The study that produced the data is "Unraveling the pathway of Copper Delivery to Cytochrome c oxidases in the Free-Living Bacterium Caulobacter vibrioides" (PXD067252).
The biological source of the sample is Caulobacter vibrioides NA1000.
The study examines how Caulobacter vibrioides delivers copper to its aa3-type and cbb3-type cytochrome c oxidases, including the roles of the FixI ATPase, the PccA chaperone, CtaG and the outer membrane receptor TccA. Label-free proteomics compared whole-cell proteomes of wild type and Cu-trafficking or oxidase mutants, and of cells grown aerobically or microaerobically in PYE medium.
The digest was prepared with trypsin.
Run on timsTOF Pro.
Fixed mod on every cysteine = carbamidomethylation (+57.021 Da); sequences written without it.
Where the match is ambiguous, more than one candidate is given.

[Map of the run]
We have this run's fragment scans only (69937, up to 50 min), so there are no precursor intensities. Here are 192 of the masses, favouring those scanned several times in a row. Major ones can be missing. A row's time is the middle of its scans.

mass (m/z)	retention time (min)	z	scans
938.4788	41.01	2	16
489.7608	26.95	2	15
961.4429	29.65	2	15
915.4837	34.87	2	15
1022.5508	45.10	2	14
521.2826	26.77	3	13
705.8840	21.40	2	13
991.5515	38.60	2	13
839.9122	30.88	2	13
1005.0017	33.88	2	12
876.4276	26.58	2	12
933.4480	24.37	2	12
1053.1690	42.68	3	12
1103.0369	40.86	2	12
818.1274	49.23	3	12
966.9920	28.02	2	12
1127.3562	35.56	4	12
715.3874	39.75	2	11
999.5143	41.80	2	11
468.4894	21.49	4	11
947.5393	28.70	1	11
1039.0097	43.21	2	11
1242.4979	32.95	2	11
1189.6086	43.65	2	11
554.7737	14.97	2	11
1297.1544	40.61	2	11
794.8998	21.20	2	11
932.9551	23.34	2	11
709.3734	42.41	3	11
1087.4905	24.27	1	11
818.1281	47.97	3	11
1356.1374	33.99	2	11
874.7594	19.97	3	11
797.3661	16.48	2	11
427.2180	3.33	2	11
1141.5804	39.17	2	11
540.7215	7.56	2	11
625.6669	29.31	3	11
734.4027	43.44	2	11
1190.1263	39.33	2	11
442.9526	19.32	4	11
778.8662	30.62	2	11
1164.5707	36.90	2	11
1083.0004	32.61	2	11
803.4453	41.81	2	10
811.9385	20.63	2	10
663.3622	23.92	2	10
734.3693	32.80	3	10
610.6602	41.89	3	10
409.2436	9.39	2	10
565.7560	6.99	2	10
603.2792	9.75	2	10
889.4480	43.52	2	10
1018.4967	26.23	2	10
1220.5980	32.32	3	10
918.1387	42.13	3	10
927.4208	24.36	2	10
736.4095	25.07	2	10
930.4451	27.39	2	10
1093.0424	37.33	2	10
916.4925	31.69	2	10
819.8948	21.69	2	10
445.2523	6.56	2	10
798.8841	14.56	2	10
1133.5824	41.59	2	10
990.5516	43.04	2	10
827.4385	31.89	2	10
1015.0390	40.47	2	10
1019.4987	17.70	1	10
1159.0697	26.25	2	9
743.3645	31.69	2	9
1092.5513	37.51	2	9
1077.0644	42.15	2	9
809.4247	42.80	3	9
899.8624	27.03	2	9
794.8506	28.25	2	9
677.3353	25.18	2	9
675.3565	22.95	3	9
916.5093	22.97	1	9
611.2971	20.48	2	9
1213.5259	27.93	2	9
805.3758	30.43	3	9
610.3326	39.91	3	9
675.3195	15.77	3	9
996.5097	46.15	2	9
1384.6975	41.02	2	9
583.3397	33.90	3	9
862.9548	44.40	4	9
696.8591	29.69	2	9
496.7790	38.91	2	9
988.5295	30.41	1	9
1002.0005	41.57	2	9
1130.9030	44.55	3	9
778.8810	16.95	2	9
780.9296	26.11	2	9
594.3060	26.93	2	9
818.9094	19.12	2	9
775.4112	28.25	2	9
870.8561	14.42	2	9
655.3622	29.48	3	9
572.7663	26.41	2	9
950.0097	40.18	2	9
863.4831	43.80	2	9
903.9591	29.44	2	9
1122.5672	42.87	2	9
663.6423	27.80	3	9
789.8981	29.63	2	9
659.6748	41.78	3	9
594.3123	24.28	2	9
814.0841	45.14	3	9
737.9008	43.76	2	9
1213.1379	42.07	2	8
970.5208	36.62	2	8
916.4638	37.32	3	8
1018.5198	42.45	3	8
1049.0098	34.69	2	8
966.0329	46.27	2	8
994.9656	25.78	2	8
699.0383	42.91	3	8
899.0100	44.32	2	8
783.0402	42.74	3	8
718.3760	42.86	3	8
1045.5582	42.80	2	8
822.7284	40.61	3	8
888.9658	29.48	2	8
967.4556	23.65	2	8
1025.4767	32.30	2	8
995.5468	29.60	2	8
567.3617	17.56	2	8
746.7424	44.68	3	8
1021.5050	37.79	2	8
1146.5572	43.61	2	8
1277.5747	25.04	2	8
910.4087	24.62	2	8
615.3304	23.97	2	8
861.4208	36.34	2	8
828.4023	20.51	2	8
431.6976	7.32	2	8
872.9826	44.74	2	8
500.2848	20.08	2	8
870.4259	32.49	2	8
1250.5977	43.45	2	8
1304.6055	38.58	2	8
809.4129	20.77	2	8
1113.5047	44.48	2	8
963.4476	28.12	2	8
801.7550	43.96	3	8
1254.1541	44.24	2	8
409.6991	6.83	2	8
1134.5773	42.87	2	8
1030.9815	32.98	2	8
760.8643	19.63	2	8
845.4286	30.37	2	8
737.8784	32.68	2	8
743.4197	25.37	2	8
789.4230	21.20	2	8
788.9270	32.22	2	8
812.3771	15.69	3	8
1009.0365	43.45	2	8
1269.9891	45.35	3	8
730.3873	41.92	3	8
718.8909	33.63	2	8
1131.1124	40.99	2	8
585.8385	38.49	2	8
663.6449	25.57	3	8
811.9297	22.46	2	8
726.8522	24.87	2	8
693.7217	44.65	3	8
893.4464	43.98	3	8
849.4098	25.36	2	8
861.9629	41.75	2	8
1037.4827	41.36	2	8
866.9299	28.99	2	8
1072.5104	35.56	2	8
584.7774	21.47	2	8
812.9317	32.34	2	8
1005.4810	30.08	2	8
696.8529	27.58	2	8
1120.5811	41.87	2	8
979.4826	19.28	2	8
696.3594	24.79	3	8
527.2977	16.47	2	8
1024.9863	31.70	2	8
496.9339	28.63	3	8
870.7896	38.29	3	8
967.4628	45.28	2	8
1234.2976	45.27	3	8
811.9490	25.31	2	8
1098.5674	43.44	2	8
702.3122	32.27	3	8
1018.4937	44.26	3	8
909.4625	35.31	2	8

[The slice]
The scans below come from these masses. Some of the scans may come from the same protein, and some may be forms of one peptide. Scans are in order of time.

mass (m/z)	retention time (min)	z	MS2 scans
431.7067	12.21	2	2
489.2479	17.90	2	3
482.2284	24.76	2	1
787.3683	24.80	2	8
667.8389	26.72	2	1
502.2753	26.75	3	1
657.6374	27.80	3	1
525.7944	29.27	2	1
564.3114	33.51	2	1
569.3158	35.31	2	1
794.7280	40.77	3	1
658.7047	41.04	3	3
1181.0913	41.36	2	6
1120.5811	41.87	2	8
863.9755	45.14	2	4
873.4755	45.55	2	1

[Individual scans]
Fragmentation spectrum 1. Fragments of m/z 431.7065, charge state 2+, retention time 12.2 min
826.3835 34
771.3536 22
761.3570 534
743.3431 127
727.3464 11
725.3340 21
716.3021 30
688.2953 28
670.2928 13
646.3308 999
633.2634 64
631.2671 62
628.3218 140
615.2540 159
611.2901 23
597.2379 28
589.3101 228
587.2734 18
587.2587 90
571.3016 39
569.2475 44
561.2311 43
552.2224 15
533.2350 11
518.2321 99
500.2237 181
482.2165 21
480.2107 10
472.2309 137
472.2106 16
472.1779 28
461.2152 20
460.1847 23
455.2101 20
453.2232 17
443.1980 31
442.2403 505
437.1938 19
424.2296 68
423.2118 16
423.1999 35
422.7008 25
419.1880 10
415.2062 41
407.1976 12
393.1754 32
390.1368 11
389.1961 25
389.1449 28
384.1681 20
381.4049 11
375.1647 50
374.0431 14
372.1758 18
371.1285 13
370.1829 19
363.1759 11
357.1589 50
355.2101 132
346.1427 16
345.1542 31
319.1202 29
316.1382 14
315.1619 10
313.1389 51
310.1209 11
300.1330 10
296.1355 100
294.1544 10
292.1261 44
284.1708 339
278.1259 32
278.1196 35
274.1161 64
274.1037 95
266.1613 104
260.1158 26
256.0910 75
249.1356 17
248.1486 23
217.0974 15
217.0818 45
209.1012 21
Fragment matches:
284.1708	y2
355.2101	y3
442.2403	y4
589.3101	y5
646.3308	y6
761.3570	y7
217.0818	b2
274.1037	b3
716.3021	b7
266.1613	y2-18
424.2296	y4-18
571.3016	y5-18
628.3218	y6-18
743.3431	y7-18
372.1758	y7-18(2+)
256.0910	b3-18
561.2311	b6-18
422.7008	parent-18(2+)
209.1012	int. AH
278.1259	int. SAH-18
296.1355	int. SAH
Interpretation: TDGFSAHK (99%)
From: Vitamin B12 receptor (CCNA_01826, A0A0H3C7I0)

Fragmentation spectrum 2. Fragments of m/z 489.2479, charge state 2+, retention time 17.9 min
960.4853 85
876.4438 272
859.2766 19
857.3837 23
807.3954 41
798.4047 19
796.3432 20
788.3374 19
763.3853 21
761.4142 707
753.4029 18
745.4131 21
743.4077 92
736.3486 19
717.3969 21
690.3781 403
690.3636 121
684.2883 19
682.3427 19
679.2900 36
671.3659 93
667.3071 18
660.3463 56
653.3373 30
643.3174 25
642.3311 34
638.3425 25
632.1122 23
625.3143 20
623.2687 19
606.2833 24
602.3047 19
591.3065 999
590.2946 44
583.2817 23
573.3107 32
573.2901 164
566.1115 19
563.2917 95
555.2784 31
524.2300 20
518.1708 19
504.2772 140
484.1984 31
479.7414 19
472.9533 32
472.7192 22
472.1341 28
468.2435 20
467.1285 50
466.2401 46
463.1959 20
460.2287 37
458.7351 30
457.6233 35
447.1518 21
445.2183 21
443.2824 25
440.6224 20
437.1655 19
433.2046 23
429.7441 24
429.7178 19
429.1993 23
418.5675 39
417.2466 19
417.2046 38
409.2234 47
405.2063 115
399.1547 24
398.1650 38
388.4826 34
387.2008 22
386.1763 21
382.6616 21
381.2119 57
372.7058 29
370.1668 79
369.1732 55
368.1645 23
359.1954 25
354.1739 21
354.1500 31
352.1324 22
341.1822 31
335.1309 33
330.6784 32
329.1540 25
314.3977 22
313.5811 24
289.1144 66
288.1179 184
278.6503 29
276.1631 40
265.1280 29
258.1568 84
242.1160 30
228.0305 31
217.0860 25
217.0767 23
Fragment matches:
276.1631	y2
405.2063	y3
504.2772	y4
591.3065	y5
690.3781	y6
761.4142	y7
381.2119	y7(2+)
876.4438	y8
217.0860	b2
288.1179	b3
573.2901	b6
258.1568	y2-18
387.2008	y3-18
743.4077	y7-18
429.7178	y8-18(2+)
369.1732	b4-18
555.2784	b6-18
Interpretation: TDAVSVETR (99%)
From: Vitamin B12 receptor (CCNA_01826, A0A0H3C7I0)

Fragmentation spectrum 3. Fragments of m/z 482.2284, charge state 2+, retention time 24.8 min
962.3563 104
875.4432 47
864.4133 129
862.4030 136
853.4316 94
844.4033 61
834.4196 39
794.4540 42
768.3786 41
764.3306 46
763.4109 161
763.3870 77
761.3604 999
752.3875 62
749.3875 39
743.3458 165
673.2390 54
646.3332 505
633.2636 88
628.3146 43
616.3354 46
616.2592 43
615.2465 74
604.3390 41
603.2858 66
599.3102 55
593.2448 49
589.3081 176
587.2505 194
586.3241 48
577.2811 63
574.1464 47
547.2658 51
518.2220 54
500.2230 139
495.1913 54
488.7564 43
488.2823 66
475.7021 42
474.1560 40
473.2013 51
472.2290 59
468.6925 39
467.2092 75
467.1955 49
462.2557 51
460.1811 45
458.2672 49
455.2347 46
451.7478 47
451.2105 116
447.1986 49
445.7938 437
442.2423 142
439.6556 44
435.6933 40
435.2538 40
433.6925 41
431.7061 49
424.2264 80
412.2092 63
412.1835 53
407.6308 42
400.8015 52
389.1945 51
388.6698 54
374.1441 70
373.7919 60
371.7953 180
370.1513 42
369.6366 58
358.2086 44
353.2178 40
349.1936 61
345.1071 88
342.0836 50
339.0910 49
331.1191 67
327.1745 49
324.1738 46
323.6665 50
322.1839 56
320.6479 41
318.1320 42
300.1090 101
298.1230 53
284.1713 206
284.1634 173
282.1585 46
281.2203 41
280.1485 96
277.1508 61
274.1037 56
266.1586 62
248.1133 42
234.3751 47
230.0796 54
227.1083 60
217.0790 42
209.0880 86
Against scan 1, the neutral mass is about 101.04 Da heavier. Recurring here: that scan's y2, y4, y5, y6 and y7. Shifted by that mass: that scan's b2 to 318.1320 (b3 here).
Fragment matches:
284.1713	y2
442.2423	y4
589.3081	y5
646.3332	y6
323.6665	y6(2+)
761.3604	y7
862.4030	y8
431.7061	y8(2+)
318.1320	b3
266.1586	y2-18
424.2264	y4-18
628.3146	y6-18
743.3458	y7-18
844.4033	y8-18
274.1037	int. TDG
Interpretation: TTDGFSAHK (99%)
From: Vitamin B12 receptor (CCNA_01826, A0A0H3C7I0)

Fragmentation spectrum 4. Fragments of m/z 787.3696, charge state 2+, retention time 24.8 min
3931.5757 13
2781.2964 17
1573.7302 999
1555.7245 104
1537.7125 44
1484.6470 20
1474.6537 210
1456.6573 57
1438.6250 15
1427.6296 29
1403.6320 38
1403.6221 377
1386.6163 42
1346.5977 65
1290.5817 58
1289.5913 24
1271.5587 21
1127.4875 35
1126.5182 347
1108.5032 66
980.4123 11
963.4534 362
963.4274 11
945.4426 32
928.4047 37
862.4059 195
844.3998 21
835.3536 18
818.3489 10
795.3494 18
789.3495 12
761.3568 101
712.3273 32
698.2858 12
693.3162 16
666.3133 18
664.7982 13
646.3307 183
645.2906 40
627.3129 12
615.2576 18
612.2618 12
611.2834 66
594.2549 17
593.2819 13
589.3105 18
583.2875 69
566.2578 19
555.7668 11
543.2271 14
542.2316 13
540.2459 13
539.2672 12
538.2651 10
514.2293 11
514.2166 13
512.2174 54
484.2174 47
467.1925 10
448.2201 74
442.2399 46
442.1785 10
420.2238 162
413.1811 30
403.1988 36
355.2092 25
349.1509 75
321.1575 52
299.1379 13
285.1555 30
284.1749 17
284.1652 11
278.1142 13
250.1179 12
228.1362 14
Relative to scan 3, this peptide measures about 610.28 Da heavier. Shared peaks include that scan's y2, y4, y5, y6, y7 and y8. Shifted by that mass: that scan's b3 to 928.4047 (b9 here).
Fragment matches:
284.1749	y2
355.2092	y3
442.2399	y4
589.3105	y5
646.3307	y6
761.3568	y7
862.4059	y8
963.4534	y9
1126.5182	y10
1289.5913	y11
645.2906	y11(2+)
1346.5977	y12
1403.6221	y13
1474.6537	y14
228.1362	b3
285.1555	b4
448.2201	b5
611.2834	b6
712.3273	b7
928.4047	b9
1427.6296	b14
844.3998	y8-18
945.4426	y9-18
1108.5032	y10-18
1271.5587	y11-18
664.7982	y12-18(2+)
693.3162	y13-18(2+)
1456.6573	y14-18
420.2238	a5
583.2875	a6
1573.7302	parent
278.1142	int. GGY
349.1509	int. AGGY
Interpretation: VAGGYYTTDGFSAHK (99%)
From: Vitamin B12 receptor (CCNA_01826, A0A0H3C7I0)

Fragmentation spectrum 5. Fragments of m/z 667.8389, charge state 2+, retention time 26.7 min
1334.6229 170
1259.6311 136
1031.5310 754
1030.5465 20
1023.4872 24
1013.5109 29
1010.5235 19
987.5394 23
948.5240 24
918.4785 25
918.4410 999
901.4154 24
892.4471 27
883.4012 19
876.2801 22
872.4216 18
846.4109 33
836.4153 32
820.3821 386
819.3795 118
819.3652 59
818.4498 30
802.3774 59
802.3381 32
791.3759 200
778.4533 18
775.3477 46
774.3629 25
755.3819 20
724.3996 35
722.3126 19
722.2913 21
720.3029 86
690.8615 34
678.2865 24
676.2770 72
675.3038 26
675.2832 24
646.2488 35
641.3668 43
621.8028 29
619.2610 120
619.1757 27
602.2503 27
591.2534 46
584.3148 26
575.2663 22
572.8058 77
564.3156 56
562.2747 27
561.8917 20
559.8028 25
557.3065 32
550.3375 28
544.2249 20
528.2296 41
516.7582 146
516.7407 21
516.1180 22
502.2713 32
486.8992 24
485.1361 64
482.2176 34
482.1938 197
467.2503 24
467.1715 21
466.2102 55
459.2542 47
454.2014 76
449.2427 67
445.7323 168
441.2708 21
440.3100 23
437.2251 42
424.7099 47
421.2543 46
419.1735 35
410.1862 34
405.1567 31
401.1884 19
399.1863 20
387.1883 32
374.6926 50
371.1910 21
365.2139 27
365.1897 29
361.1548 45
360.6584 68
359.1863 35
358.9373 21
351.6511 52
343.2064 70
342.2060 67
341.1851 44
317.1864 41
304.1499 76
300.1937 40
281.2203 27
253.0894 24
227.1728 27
Fragment matches:
304.1499	y3
482.1938	b5
619.2610	b6
720.3029	b7
360.6584	b7(2+)
819.3795	b8
410.1862	b8(2+)
918.4410	b9
1031.5310	b10
572.8058	b11(2+)
1259.6311	b12
351.6511	b7-18(2+)
401.1884	b8-18(2+)
1013.5109	b10-18
454.2014	a5
791.3759	a8
227.1728	int. LI
300.1937	int. TVV
441.2708	int. VLID
Interpretation: GAESHHTVVLIDG (99%)
From: Vitamin B12 receptor (CCNA_01826, A0A0H3C7I0)

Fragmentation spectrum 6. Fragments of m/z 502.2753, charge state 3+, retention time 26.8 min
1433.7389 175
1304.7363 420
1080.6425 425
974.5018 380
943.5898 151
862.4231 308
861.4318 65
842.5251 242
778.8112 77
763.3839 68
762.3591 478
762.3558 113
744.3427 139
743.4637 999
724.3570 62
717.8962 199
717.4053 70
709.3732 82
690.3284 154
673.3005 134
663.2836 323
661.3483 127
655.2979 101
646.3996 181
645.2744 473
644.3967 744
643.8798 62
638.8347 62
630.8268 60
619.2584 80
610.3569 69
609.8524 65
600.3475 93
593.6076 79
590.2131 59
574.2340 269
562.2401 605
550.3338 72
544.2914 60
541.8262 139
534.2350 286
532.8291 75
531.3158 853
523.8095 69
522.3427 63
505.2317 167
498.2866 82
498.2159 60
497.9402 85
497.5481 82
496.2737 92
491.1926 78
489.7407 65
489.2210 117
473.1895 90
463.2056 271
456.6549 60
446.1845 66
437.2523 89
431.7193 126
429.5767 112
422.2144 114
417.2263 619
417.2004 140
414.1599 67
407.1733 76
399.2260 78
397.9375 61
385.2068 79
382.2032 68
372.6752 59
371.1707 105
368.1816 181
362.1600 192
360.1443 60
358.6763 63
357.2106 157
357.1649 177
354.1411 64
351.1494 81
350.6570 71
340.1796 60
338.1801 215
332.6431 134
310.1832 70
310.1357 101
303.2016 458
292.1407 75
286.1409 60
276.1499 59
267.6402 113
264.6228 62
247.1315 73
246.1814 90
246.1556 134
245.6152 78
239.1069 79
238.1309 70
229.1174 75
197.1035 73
Fragment matches:
246.1814	y2
303.2016	y3
531.3158	y5
644.3967	y6
743.4637	y7
842.5251	y8
943.5898	y9
1080.6425	y10
1304.7363	y12
717.4053	y13(2+)
562.2401	b5
663.2836	b6
762.3558	b7
861.4318	b8
974.5018	b9
544.2914	b10(2+)
600.3475	y11-18(2+)
407.1733	b4-18
645.2744	b6-18
744.3427	b7-18
372.6752	b7-18(2+)
422.2144	b8-18(2+)
496.2737	parent-18(3+)
229.1174	int. ID
286.1409	int. IDG
338.1801	int. HTV
354.1411	int. ESH
362.1600	int. SHH
385.2068	int. IDGV
399.2260	int. LIDG
437.2523	int. HTVV
463.2056	int. SHHT
Interpretation: AESHHTVVLIDGVK (99%)
From: Vitamin B12 receptor (CCNA_01826, A0A0H3C7I0)

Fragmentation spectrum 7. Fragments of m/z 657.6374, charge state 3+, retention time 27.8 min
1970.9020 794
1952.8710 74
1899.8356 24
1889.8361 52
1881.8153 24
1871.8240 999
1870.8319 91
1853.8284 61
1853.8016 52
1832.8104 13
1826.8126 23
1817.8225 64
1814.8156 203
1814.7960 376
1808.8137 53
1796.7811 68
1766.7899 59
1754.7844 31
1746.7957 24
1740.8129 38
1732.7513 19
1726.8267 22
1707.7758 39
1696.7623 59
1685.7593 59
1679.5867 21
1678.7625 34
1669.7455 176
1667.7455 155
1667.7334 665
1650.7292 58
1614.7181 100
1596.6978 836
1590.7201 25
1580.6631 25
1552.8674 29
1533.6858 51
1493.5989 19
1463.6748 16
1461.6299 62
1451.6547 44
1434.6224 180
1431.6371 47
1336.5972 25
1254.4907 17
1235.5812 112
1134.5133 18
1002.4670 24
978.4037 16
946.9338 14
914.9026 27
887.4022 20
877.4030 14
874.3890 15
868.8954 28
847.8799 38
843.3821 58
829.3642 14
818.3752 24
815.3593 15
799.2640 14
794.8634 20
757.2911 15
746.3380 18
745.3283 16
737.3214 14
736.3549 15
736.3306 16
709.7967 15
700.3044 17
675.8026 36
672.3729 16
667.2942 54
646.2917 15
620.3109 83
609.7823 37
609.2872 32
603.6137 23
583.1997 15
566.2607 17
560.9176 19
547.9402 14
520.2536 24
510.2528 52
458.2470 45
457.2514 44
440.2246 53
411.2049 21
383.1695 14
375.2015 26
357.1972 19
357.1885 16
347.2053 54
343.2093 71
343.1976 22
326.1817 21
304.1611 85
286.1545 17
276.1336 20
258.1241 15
Fragment matches: -
Interpretation: unknown

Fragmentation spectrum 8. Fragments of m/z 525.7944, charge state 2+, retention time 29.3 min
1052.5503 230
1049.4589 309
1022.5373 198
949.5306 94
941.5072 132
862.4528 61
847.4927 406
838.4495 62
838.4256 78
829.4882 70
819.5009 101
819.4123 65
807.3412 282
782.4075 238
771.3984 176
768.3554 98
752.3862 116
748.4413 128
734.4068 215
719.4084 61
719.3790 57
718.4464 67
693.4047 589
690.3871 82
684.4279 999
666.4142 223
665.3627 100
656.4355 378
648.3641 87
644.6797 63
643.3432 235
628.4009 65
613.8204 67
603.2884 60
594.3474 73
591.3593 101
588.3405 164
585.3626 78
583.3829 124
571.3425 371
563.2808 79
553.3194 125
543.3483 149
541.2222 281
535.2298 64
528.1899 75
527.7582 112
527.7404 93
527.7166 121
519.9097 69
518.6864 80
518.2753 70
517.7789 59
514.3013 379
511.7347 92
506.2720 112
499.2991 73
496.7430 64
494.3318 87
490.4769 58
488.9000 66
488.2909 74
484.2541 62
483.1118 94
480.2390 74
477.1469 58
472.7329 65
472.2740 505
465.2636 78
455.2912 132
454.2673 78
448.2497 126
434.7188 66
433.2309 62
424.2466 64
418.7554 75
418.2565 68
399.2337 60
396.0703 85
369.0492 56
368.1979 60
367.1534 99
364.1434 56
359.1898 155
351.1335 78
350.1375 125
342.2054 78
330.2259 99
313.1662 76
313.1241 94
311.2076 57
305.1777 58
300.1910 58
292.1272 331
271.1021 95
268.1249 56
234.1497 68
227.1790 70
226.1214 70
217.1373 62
Fragment matches:
367.1534	y3
480.2390	y4
949.5306	y8
359.1898	b3
472.2740	b4
571.3425	b5
684.4279	b6
847.4927	b7
424.2466	b7(2+)
350.1375	y3-17
454.2673	b4-18
666.4142	b6-18
829.4882	b7-18
543.3483	a5
656.4355	a6
Interpretation: TKELVIYQG (98%)
From: Vitamin B12 receptor (CCNA_01826, A0A0H3C7I0)

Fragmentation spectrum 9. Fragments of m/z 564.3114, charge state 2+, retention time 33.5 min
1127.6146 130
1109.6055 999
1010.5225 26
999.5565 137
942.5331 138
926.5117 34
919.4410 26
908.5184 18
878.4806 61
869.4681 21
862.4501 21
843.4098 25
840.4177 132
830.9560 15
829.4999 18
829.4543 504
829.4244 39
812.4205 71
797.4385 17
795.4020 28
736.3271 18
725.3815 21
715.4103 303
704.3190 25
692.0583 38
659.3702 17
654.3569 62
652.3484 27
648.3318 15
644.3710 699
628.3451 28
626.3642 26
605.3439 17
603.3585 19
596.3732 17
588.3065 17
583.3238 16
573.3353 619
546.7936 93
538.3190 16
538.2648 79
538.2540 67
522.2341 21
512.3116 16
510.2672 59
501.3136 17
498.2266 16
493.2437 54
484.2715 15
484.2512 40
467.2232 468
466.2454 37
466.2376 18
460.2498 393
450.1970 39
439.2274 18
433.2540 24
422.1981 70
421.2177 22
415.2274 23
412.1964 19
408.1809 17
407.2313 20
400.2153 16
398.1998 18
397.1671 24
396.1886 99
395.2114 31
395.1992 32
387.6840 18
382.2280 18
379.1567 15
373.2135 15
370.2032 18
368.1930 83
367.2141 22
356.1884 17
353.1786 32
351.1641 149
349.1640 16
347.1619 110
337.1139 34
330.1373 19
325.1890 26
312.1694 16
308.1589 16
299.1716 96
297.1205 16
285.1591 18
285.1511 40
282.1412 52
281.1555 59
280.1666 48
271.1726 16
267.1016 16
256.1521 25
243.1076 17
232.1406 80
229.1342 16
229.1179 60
Fragment matches:
232.1406	y2
347.1619	y3
460.2498	y4
573.3353	y5
644.3710	y6
715.4103	y7
829.4543	y8
415.2274	y8(2+)
942.5331	y9
999.5565	y10
299.1716	b3
484.2512	b5
330.1373	y3-17
626.3642	y6-18
812.4205	y8-17
282.1412	b3-17
395.1992	b4-18
396.1886	b4-17
466.2376	b5-18
467.2232	b5-17
538.2648	b6-17
878.4806	b9-18
271.1726	a3
1127.6146	parent
229.1179	int. LD
Interpretation: QGLNAALLDGR (99%)
From: Vitamin B12 receptor (CCNA_01826, A0A0H3C7I0)

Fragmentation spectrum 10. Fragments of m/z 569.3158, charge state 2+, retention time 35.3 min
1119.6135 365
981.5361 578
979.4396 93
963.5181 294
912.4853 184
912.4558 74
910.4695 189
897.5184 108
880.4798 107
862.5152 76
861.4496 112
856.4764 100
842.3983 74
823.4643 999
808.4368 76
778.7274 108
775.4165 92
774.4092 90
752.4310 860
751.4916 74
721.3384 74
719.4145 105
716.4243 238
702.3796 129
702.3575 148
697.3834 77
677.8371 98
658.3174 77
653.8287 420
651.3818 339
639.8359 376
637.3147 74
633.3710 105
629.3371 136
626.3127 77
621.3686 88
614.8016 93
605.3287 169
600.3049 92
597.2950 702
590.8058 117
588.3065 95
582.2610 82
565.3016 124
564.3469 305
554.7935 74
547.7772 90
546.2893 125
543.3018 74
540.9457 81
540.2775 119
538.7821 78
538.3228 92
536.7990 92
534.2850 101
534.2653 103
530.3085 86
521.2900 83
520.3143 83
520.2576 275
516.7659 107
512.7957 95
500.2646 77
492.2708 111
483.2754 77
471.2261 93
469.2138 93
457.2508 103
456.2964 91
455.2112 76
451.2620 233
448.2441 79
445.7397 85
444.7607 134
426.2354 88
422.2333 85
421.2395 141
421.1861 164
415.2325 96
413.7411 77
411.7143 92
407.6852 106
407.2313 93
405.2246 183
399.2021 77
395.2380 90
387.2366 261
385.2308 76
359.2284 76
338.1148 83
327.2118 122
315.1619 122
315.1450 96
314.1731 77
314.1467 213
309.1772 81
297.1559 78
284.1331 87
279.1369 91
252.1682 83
Fragment matches:
451.2620	y3
564.3469	y4
651.3818	y5
752.4310	y6
823.4643	y7
981.5361	y9
315.1619	b4
963.5181	b10
633.3710	y5-18
297.1559	b4-18
Interpretation: GVGTATSLYIR (99%)
From: Vitamin B12 receptor (CCNA_01826, A0A0H3C7I0)

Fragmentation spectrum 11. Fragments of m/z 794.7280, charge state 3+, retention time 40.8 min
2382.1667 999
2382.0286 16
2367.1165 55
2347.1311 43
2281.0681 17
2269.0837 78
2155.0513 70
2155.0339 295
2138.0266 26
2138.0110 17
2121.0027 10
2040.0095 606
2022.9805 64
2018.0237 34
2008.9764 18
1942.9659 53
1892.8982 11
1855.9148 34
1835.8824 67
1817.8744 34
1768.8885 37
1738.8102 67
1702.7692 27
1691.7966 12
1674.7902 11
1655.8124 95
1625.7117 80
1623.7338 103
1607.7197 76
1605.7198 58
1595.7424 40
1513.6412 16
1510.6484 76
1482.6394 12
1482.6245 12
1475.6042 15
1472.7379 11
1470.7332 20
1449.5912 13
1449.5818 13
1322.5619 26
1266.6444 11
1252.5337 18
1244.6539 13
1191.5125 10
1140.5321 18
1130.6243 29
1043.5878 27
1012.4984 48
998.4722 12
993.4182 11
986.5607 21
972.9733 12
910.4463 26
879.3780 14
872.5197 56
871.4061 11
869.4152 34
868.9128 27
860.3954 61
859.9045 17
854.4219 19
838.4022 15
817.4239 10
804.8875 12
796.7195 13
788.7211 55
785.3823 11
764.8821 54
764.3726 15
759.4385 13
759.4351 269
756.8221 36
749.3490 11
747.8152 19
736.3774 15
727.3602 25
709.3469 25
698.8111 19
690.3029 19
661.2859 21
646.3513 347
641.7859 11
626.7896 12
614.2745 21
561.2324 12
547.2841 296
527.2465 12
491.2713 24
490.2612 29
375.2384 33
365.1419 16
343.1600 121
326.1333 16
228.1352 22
Fragment matches: -
Interpretation: not identified

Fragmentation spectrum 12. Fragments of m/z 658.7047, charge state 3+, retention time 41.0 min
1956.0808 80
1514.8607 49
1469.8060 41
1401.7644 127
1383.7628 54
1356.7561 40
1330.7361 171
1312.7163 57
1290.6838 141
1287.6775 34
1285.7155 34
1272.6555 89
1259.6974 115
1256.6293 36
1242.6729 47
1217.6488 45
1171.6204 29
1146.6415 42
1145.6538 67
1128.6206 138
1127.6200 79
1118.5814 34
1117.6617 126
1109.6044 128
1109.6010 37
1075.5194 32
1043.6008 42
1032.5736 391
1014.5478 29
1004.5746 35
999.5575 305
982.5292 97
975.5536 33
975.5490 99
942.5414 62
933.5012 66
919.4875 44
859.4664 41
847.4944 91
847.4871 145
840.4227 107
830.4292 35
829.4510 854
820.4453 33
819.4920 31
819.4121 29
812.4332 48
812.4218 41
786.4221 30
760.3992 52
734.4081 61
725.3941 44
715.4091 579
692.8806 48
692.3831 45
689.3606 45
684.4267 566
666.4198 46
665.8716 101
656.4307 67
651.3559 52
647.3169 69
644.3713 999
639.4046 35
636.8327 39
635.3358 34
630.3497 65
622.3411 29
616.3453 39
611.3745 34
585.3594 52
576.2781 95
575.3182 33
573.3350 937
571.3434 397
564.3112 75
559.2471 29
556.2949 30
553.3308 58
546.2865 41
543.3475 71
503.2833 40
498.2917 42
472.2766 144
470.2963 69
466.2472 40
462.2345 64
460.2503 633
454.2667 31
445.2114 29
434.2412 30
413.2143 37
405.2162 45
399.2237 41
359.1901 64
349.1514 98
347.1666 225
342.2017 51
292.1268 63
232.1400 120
Relative to scan 9, the neutral mass is about 846.48 Da heavier. Shared peaks include that scan's y3, y4, y5, y6, y7, y8, y9 and y10. Moved by the same mass: that scan's b3 to 1145.6538 (b10 here), b5 to 1330.7361 (b12 here).
Fragment matches:
232.1400	y2
347.1666	y3
460.2503	y4
573.3350	y5
644.3713	y6
715.4091	y7
829.4510	y8
942.5414	y9
999.5575	y10
1127.6200	y11
564.3112	y11(2+)
1290.6838	y12
359.1901	b3
472.2766	b4
571.3434	b5
684.4267	b6
847.4944	b7
975.5490	b8
1032.5736	b9
1145.6538	b10
1259.6974	b11
630.3497	b11(2+)
1330.7361	b12
665.8716	b12(2+)
1401.7644	b13
1514.8607	b14
812.4218	y8-17
982.5292	y10-17
1109.6044	y11-18
636.8327	y12-18(2+)
454.2667	b4-18
553.3308	b5-18
666.4198	b6-18
1128.6206	b10-17
1242.6729	b11-17
1312.7163	b12-18
1383.7628	b13-18
692.3831	b13-18(2+)
692.8806	b13-17(2+)
543.3475	a5
656.4307	a6
819.4920	a7
1004.5746	a9
1117.6617	a10
292.1268	int. YQ
342.2017	int. ELV
349.1514	int. YQG
399.2237	int. LLDG
413.2143	int. QGLN
462.2345	int. IYQG
470.2963	int. KELV
Interpretation: TKELVIYQGLNAALLDGR (99%)
From: Vitamin B12 receptor (CCNA_01826, A0A0H3C7I0)

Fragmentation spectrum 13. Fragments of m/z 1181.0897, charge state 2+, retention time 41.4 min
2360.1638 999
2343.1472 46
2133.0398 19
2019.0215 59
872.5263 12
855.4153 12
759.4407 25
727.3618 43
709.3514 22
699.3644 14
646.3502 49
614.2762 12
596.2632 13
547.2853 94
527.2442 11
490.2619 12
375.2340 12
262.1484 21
Fragment matches:
262.1484	y2
375.2340	y3
490.2619	y4
547.2853	y5
646.3502	y6
759.4407	y7
872.5263	y8
2019.0215	y20
527.2442	b5
614.2762	b6
727.3618	b7
855.4153	b8
596.2632	b6-18
709.3514	b7-18
699.3644	a7
Interpretation: LNDPSSIQGGFNSGN(+0.98)LLVGDISR (60%) or LNDPSSIQGGFN(+0.98)SGNLLVGDISR (25%) or LNDPSSIQGGFNSGNLLVGDISR picked at isotope +1 (5%)
From: Vitamin B12 receptor (CCNA_01826, A0A0H3C7I0)

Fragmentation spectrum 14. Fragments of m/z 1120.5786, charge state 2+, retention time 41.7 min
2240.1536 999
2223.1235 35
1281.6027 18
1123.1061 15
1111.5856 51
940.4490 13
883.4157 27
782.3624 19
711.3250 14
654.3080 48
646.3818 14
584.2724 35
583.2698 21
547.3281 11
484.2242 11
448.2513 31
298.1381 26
Fragment matches:
448.2513	y4
547.3281	y5
646.3818	y6
298.1381	b3
583.2698	b6
654.3080	b7
711.3250	b8
782.3624	b9
883.4157	b10
940.4490	b11
1281.6027	b15
1111.5856	parent-18(2+)
2240.1536	parent
Interpretation: APEADVAGATGANGVAELVVTATR (90%)
From: Vitamin B12 receptor (CCNA_01826, A0A0H3C7I0)

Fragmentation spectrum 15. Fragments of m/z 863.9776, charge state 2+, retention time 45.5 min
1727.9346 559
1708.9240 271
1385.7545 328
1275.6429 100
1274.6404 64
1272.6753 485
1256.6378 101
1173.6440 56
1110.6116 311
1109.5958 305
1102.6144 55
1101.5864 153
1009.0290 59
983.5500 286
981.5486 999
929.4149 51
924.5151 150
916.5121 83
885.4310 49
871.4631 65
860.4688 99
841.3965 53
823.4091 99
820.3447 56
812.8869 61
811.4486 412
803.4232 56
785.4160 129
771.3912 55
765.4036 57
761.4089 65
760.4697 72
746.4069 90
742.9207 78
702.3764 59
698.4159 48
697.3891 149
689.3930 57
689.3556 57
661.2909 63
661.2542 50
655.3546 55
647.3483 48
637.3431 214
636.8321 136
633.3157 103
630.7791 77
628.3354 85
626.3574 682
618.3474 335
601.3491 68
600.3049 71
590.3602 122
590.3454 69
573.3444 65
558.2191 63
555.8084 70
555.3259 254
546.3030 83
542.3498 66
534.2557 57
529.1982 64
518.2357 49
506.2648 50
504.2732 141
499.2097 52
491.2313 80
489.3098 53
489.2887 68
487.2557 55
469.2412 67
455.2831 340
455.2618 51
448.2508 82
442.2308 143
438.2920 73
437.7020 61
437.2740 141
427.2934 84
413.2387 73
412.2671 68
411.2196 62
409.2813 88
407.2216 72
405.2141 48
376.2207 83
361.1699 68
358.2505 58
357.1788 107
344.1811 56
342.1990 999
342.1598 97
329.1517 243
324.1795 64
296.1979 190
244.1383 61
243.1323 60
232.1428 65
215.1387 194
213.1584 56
Fragment matches:
232.1428	y2
329.1517	y3
442.2308	y4
555.3259	y5
626.3574	y6
697.3891	y7
811.4486	y8
924.5151	y9
981.5486	y10
1109.5958	y11
1272.6753	y12
636.8321	y12(2+)
1385.7545	y13
742.9207	y14(2+)
243.1323	b2
342.1990	b3
455.2831	b4
618.3474	b5
746.4069	b6
803.4232	b7
916.5121	b8
1101.5864	b10
546.3030	y11-18(2+)
628.3354	y12-17(2+)
437.2740	b4-18
785.4160	b7-18
215.1387	a2
213.1584	int. LV
376.2207	int. VIY
Interpretation: ELVIYQGLNAALLD(-18.01)GR (90%)
From: Vitamin B12 receptor (CCNA_01826, A0A0H3C7I0)

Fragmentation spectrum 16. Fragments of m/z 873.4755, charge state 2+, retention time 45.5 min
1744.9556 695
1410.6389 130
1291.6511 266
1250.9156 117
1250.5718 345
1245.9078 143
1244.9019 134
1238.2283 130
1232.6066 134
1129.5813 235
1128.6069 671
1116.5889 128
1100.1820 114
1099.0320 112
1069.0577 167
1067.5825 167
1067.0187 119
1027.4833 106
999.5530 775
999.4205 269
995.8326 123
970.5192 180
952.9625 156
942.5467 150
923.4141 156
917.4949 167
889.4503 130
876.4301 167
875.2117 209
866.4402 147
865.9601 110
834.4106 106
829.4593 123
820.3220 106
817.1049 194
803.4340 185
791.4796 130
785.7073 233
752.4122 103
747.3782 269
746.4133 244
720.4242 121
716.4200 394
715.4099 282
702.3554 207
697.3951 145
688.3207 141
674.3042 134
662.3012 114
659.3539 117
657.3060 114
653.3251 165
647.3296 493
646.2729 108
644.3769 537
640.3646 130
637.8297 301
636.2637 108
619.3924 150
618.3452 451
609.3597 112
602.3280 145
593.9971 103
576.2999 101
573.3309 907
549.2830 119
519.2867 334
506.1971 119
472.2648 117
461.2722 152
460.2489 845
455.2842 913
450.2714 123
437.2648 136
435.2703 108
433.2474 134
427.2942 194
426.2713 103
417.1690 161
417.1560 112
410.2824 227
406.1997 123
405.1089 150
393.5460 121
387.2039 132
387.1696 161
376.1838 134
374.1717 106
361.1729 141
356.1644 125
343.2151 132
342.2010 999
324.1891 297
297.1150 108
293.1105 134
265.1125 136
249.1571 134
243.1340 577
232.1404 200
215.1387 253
Relative to scan 15, this peptide measures about 19.00 Da heavier. Shared peaks include that scan's b2, b3, b4, b5 and y2. Moved by the same mass, divided by the ion's charge: that scan's y11 to 1128.6069, y12 to 1291.6511, y14(2+) to 752.4122.
Fragment matches:
232.1404	y2
460.2489	y4
573.3309	y5
644.3769	y6
715.4099	y7
829.4593	y8
942.5467	y9
999.5530	y10
1128.6069	y11
1291.6511	y12
752.4122	y14(2+)
243.1340	b2
342.2010	b3
455.2842	b4
618.3452	b5
747.3782	b6
917.4949	b8
697.3951	y7-18
637.8297	y12-17(2+)
324.1891	b3-18
215.1387	a2
293.1105	int. YQ(+0.98)
Interpretation: ELVIYQ(+0.98)GLNAALLDGR (99%)
From: Vitamin B12 receptor (CCNA_01826, A0A0H3C7I0)

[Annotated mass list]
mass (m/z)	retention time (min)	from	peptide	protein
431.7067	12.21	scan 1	TDGFSAHK	Vitamin B12 receptor (A0A0H3C7I0)
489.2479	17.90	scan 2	TDAVSVETR	Vitamin B12 receptor (A0A0H3C7I0)
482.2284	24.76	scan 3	TTDGFSAHK	Vitamin B12 receptor (A0A0H3C7I0)
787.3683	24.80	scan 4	VAGGYYTTDGFSAHK	Vitamin B12 receptor (A0A0H3C7I0)
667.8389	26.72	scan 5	GAESHHTVVLIDG	Vitamin B12 receptor (A0A0H3C7I0)
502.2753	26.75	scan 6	AESHHTVVLIDGVK	Vitamin B12 receptor (A0A0H3C7I0)
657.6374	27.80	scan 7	unassigned	-
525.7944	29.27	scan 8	TKELVIYQG	Vitamin B12 receptor (A0A0H3C7I0)
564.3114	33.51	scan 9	QGLNAALLDGR	Vitamin B12 receptor (A0A0H3C7I0)
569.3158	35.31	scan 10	GVGTATSLYIR	Vitamin B12 receptor (A0A0H3C7I0)
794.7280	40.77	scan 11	unassigned	-
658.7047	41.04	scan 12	TKELVIYQGLNAALLDGR	Vitamin B12 receptor (A0A0H3C7I0)
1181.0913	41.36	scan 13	LNDPSSIQGGFNSGN(+0.98)LLVGDISR (modification uncertain)	Vitamin B12 receptor (A0A0H3C7I0)
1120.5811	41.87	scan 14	APEADVAGATGANGVAELVVTATR	Vitamin B12 receptor (A0A0H3C7I0)
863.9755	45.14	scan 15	ELVIYQGLNAALLD(-18.01)GR	Vitamin B12 receptor (A0A0H3C7I0)
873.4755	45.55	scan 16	ELVIYQ(+0.98)GLNAALLDGR	Vitamin B12 receptor (A0A0H3C7I0)

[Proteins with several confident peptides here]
- Scans 1, 2, 3, 4, 5, 6, 8, 9, 10, 12, 13, 14, 15 and 16: 13 peptides of Vitamin B12 receptor (CCNA_01826, A0A0H3C7I0). These scans cover residues 27-50, 95-143, 206-220, 242-250 and 273-290 of its 650 residues.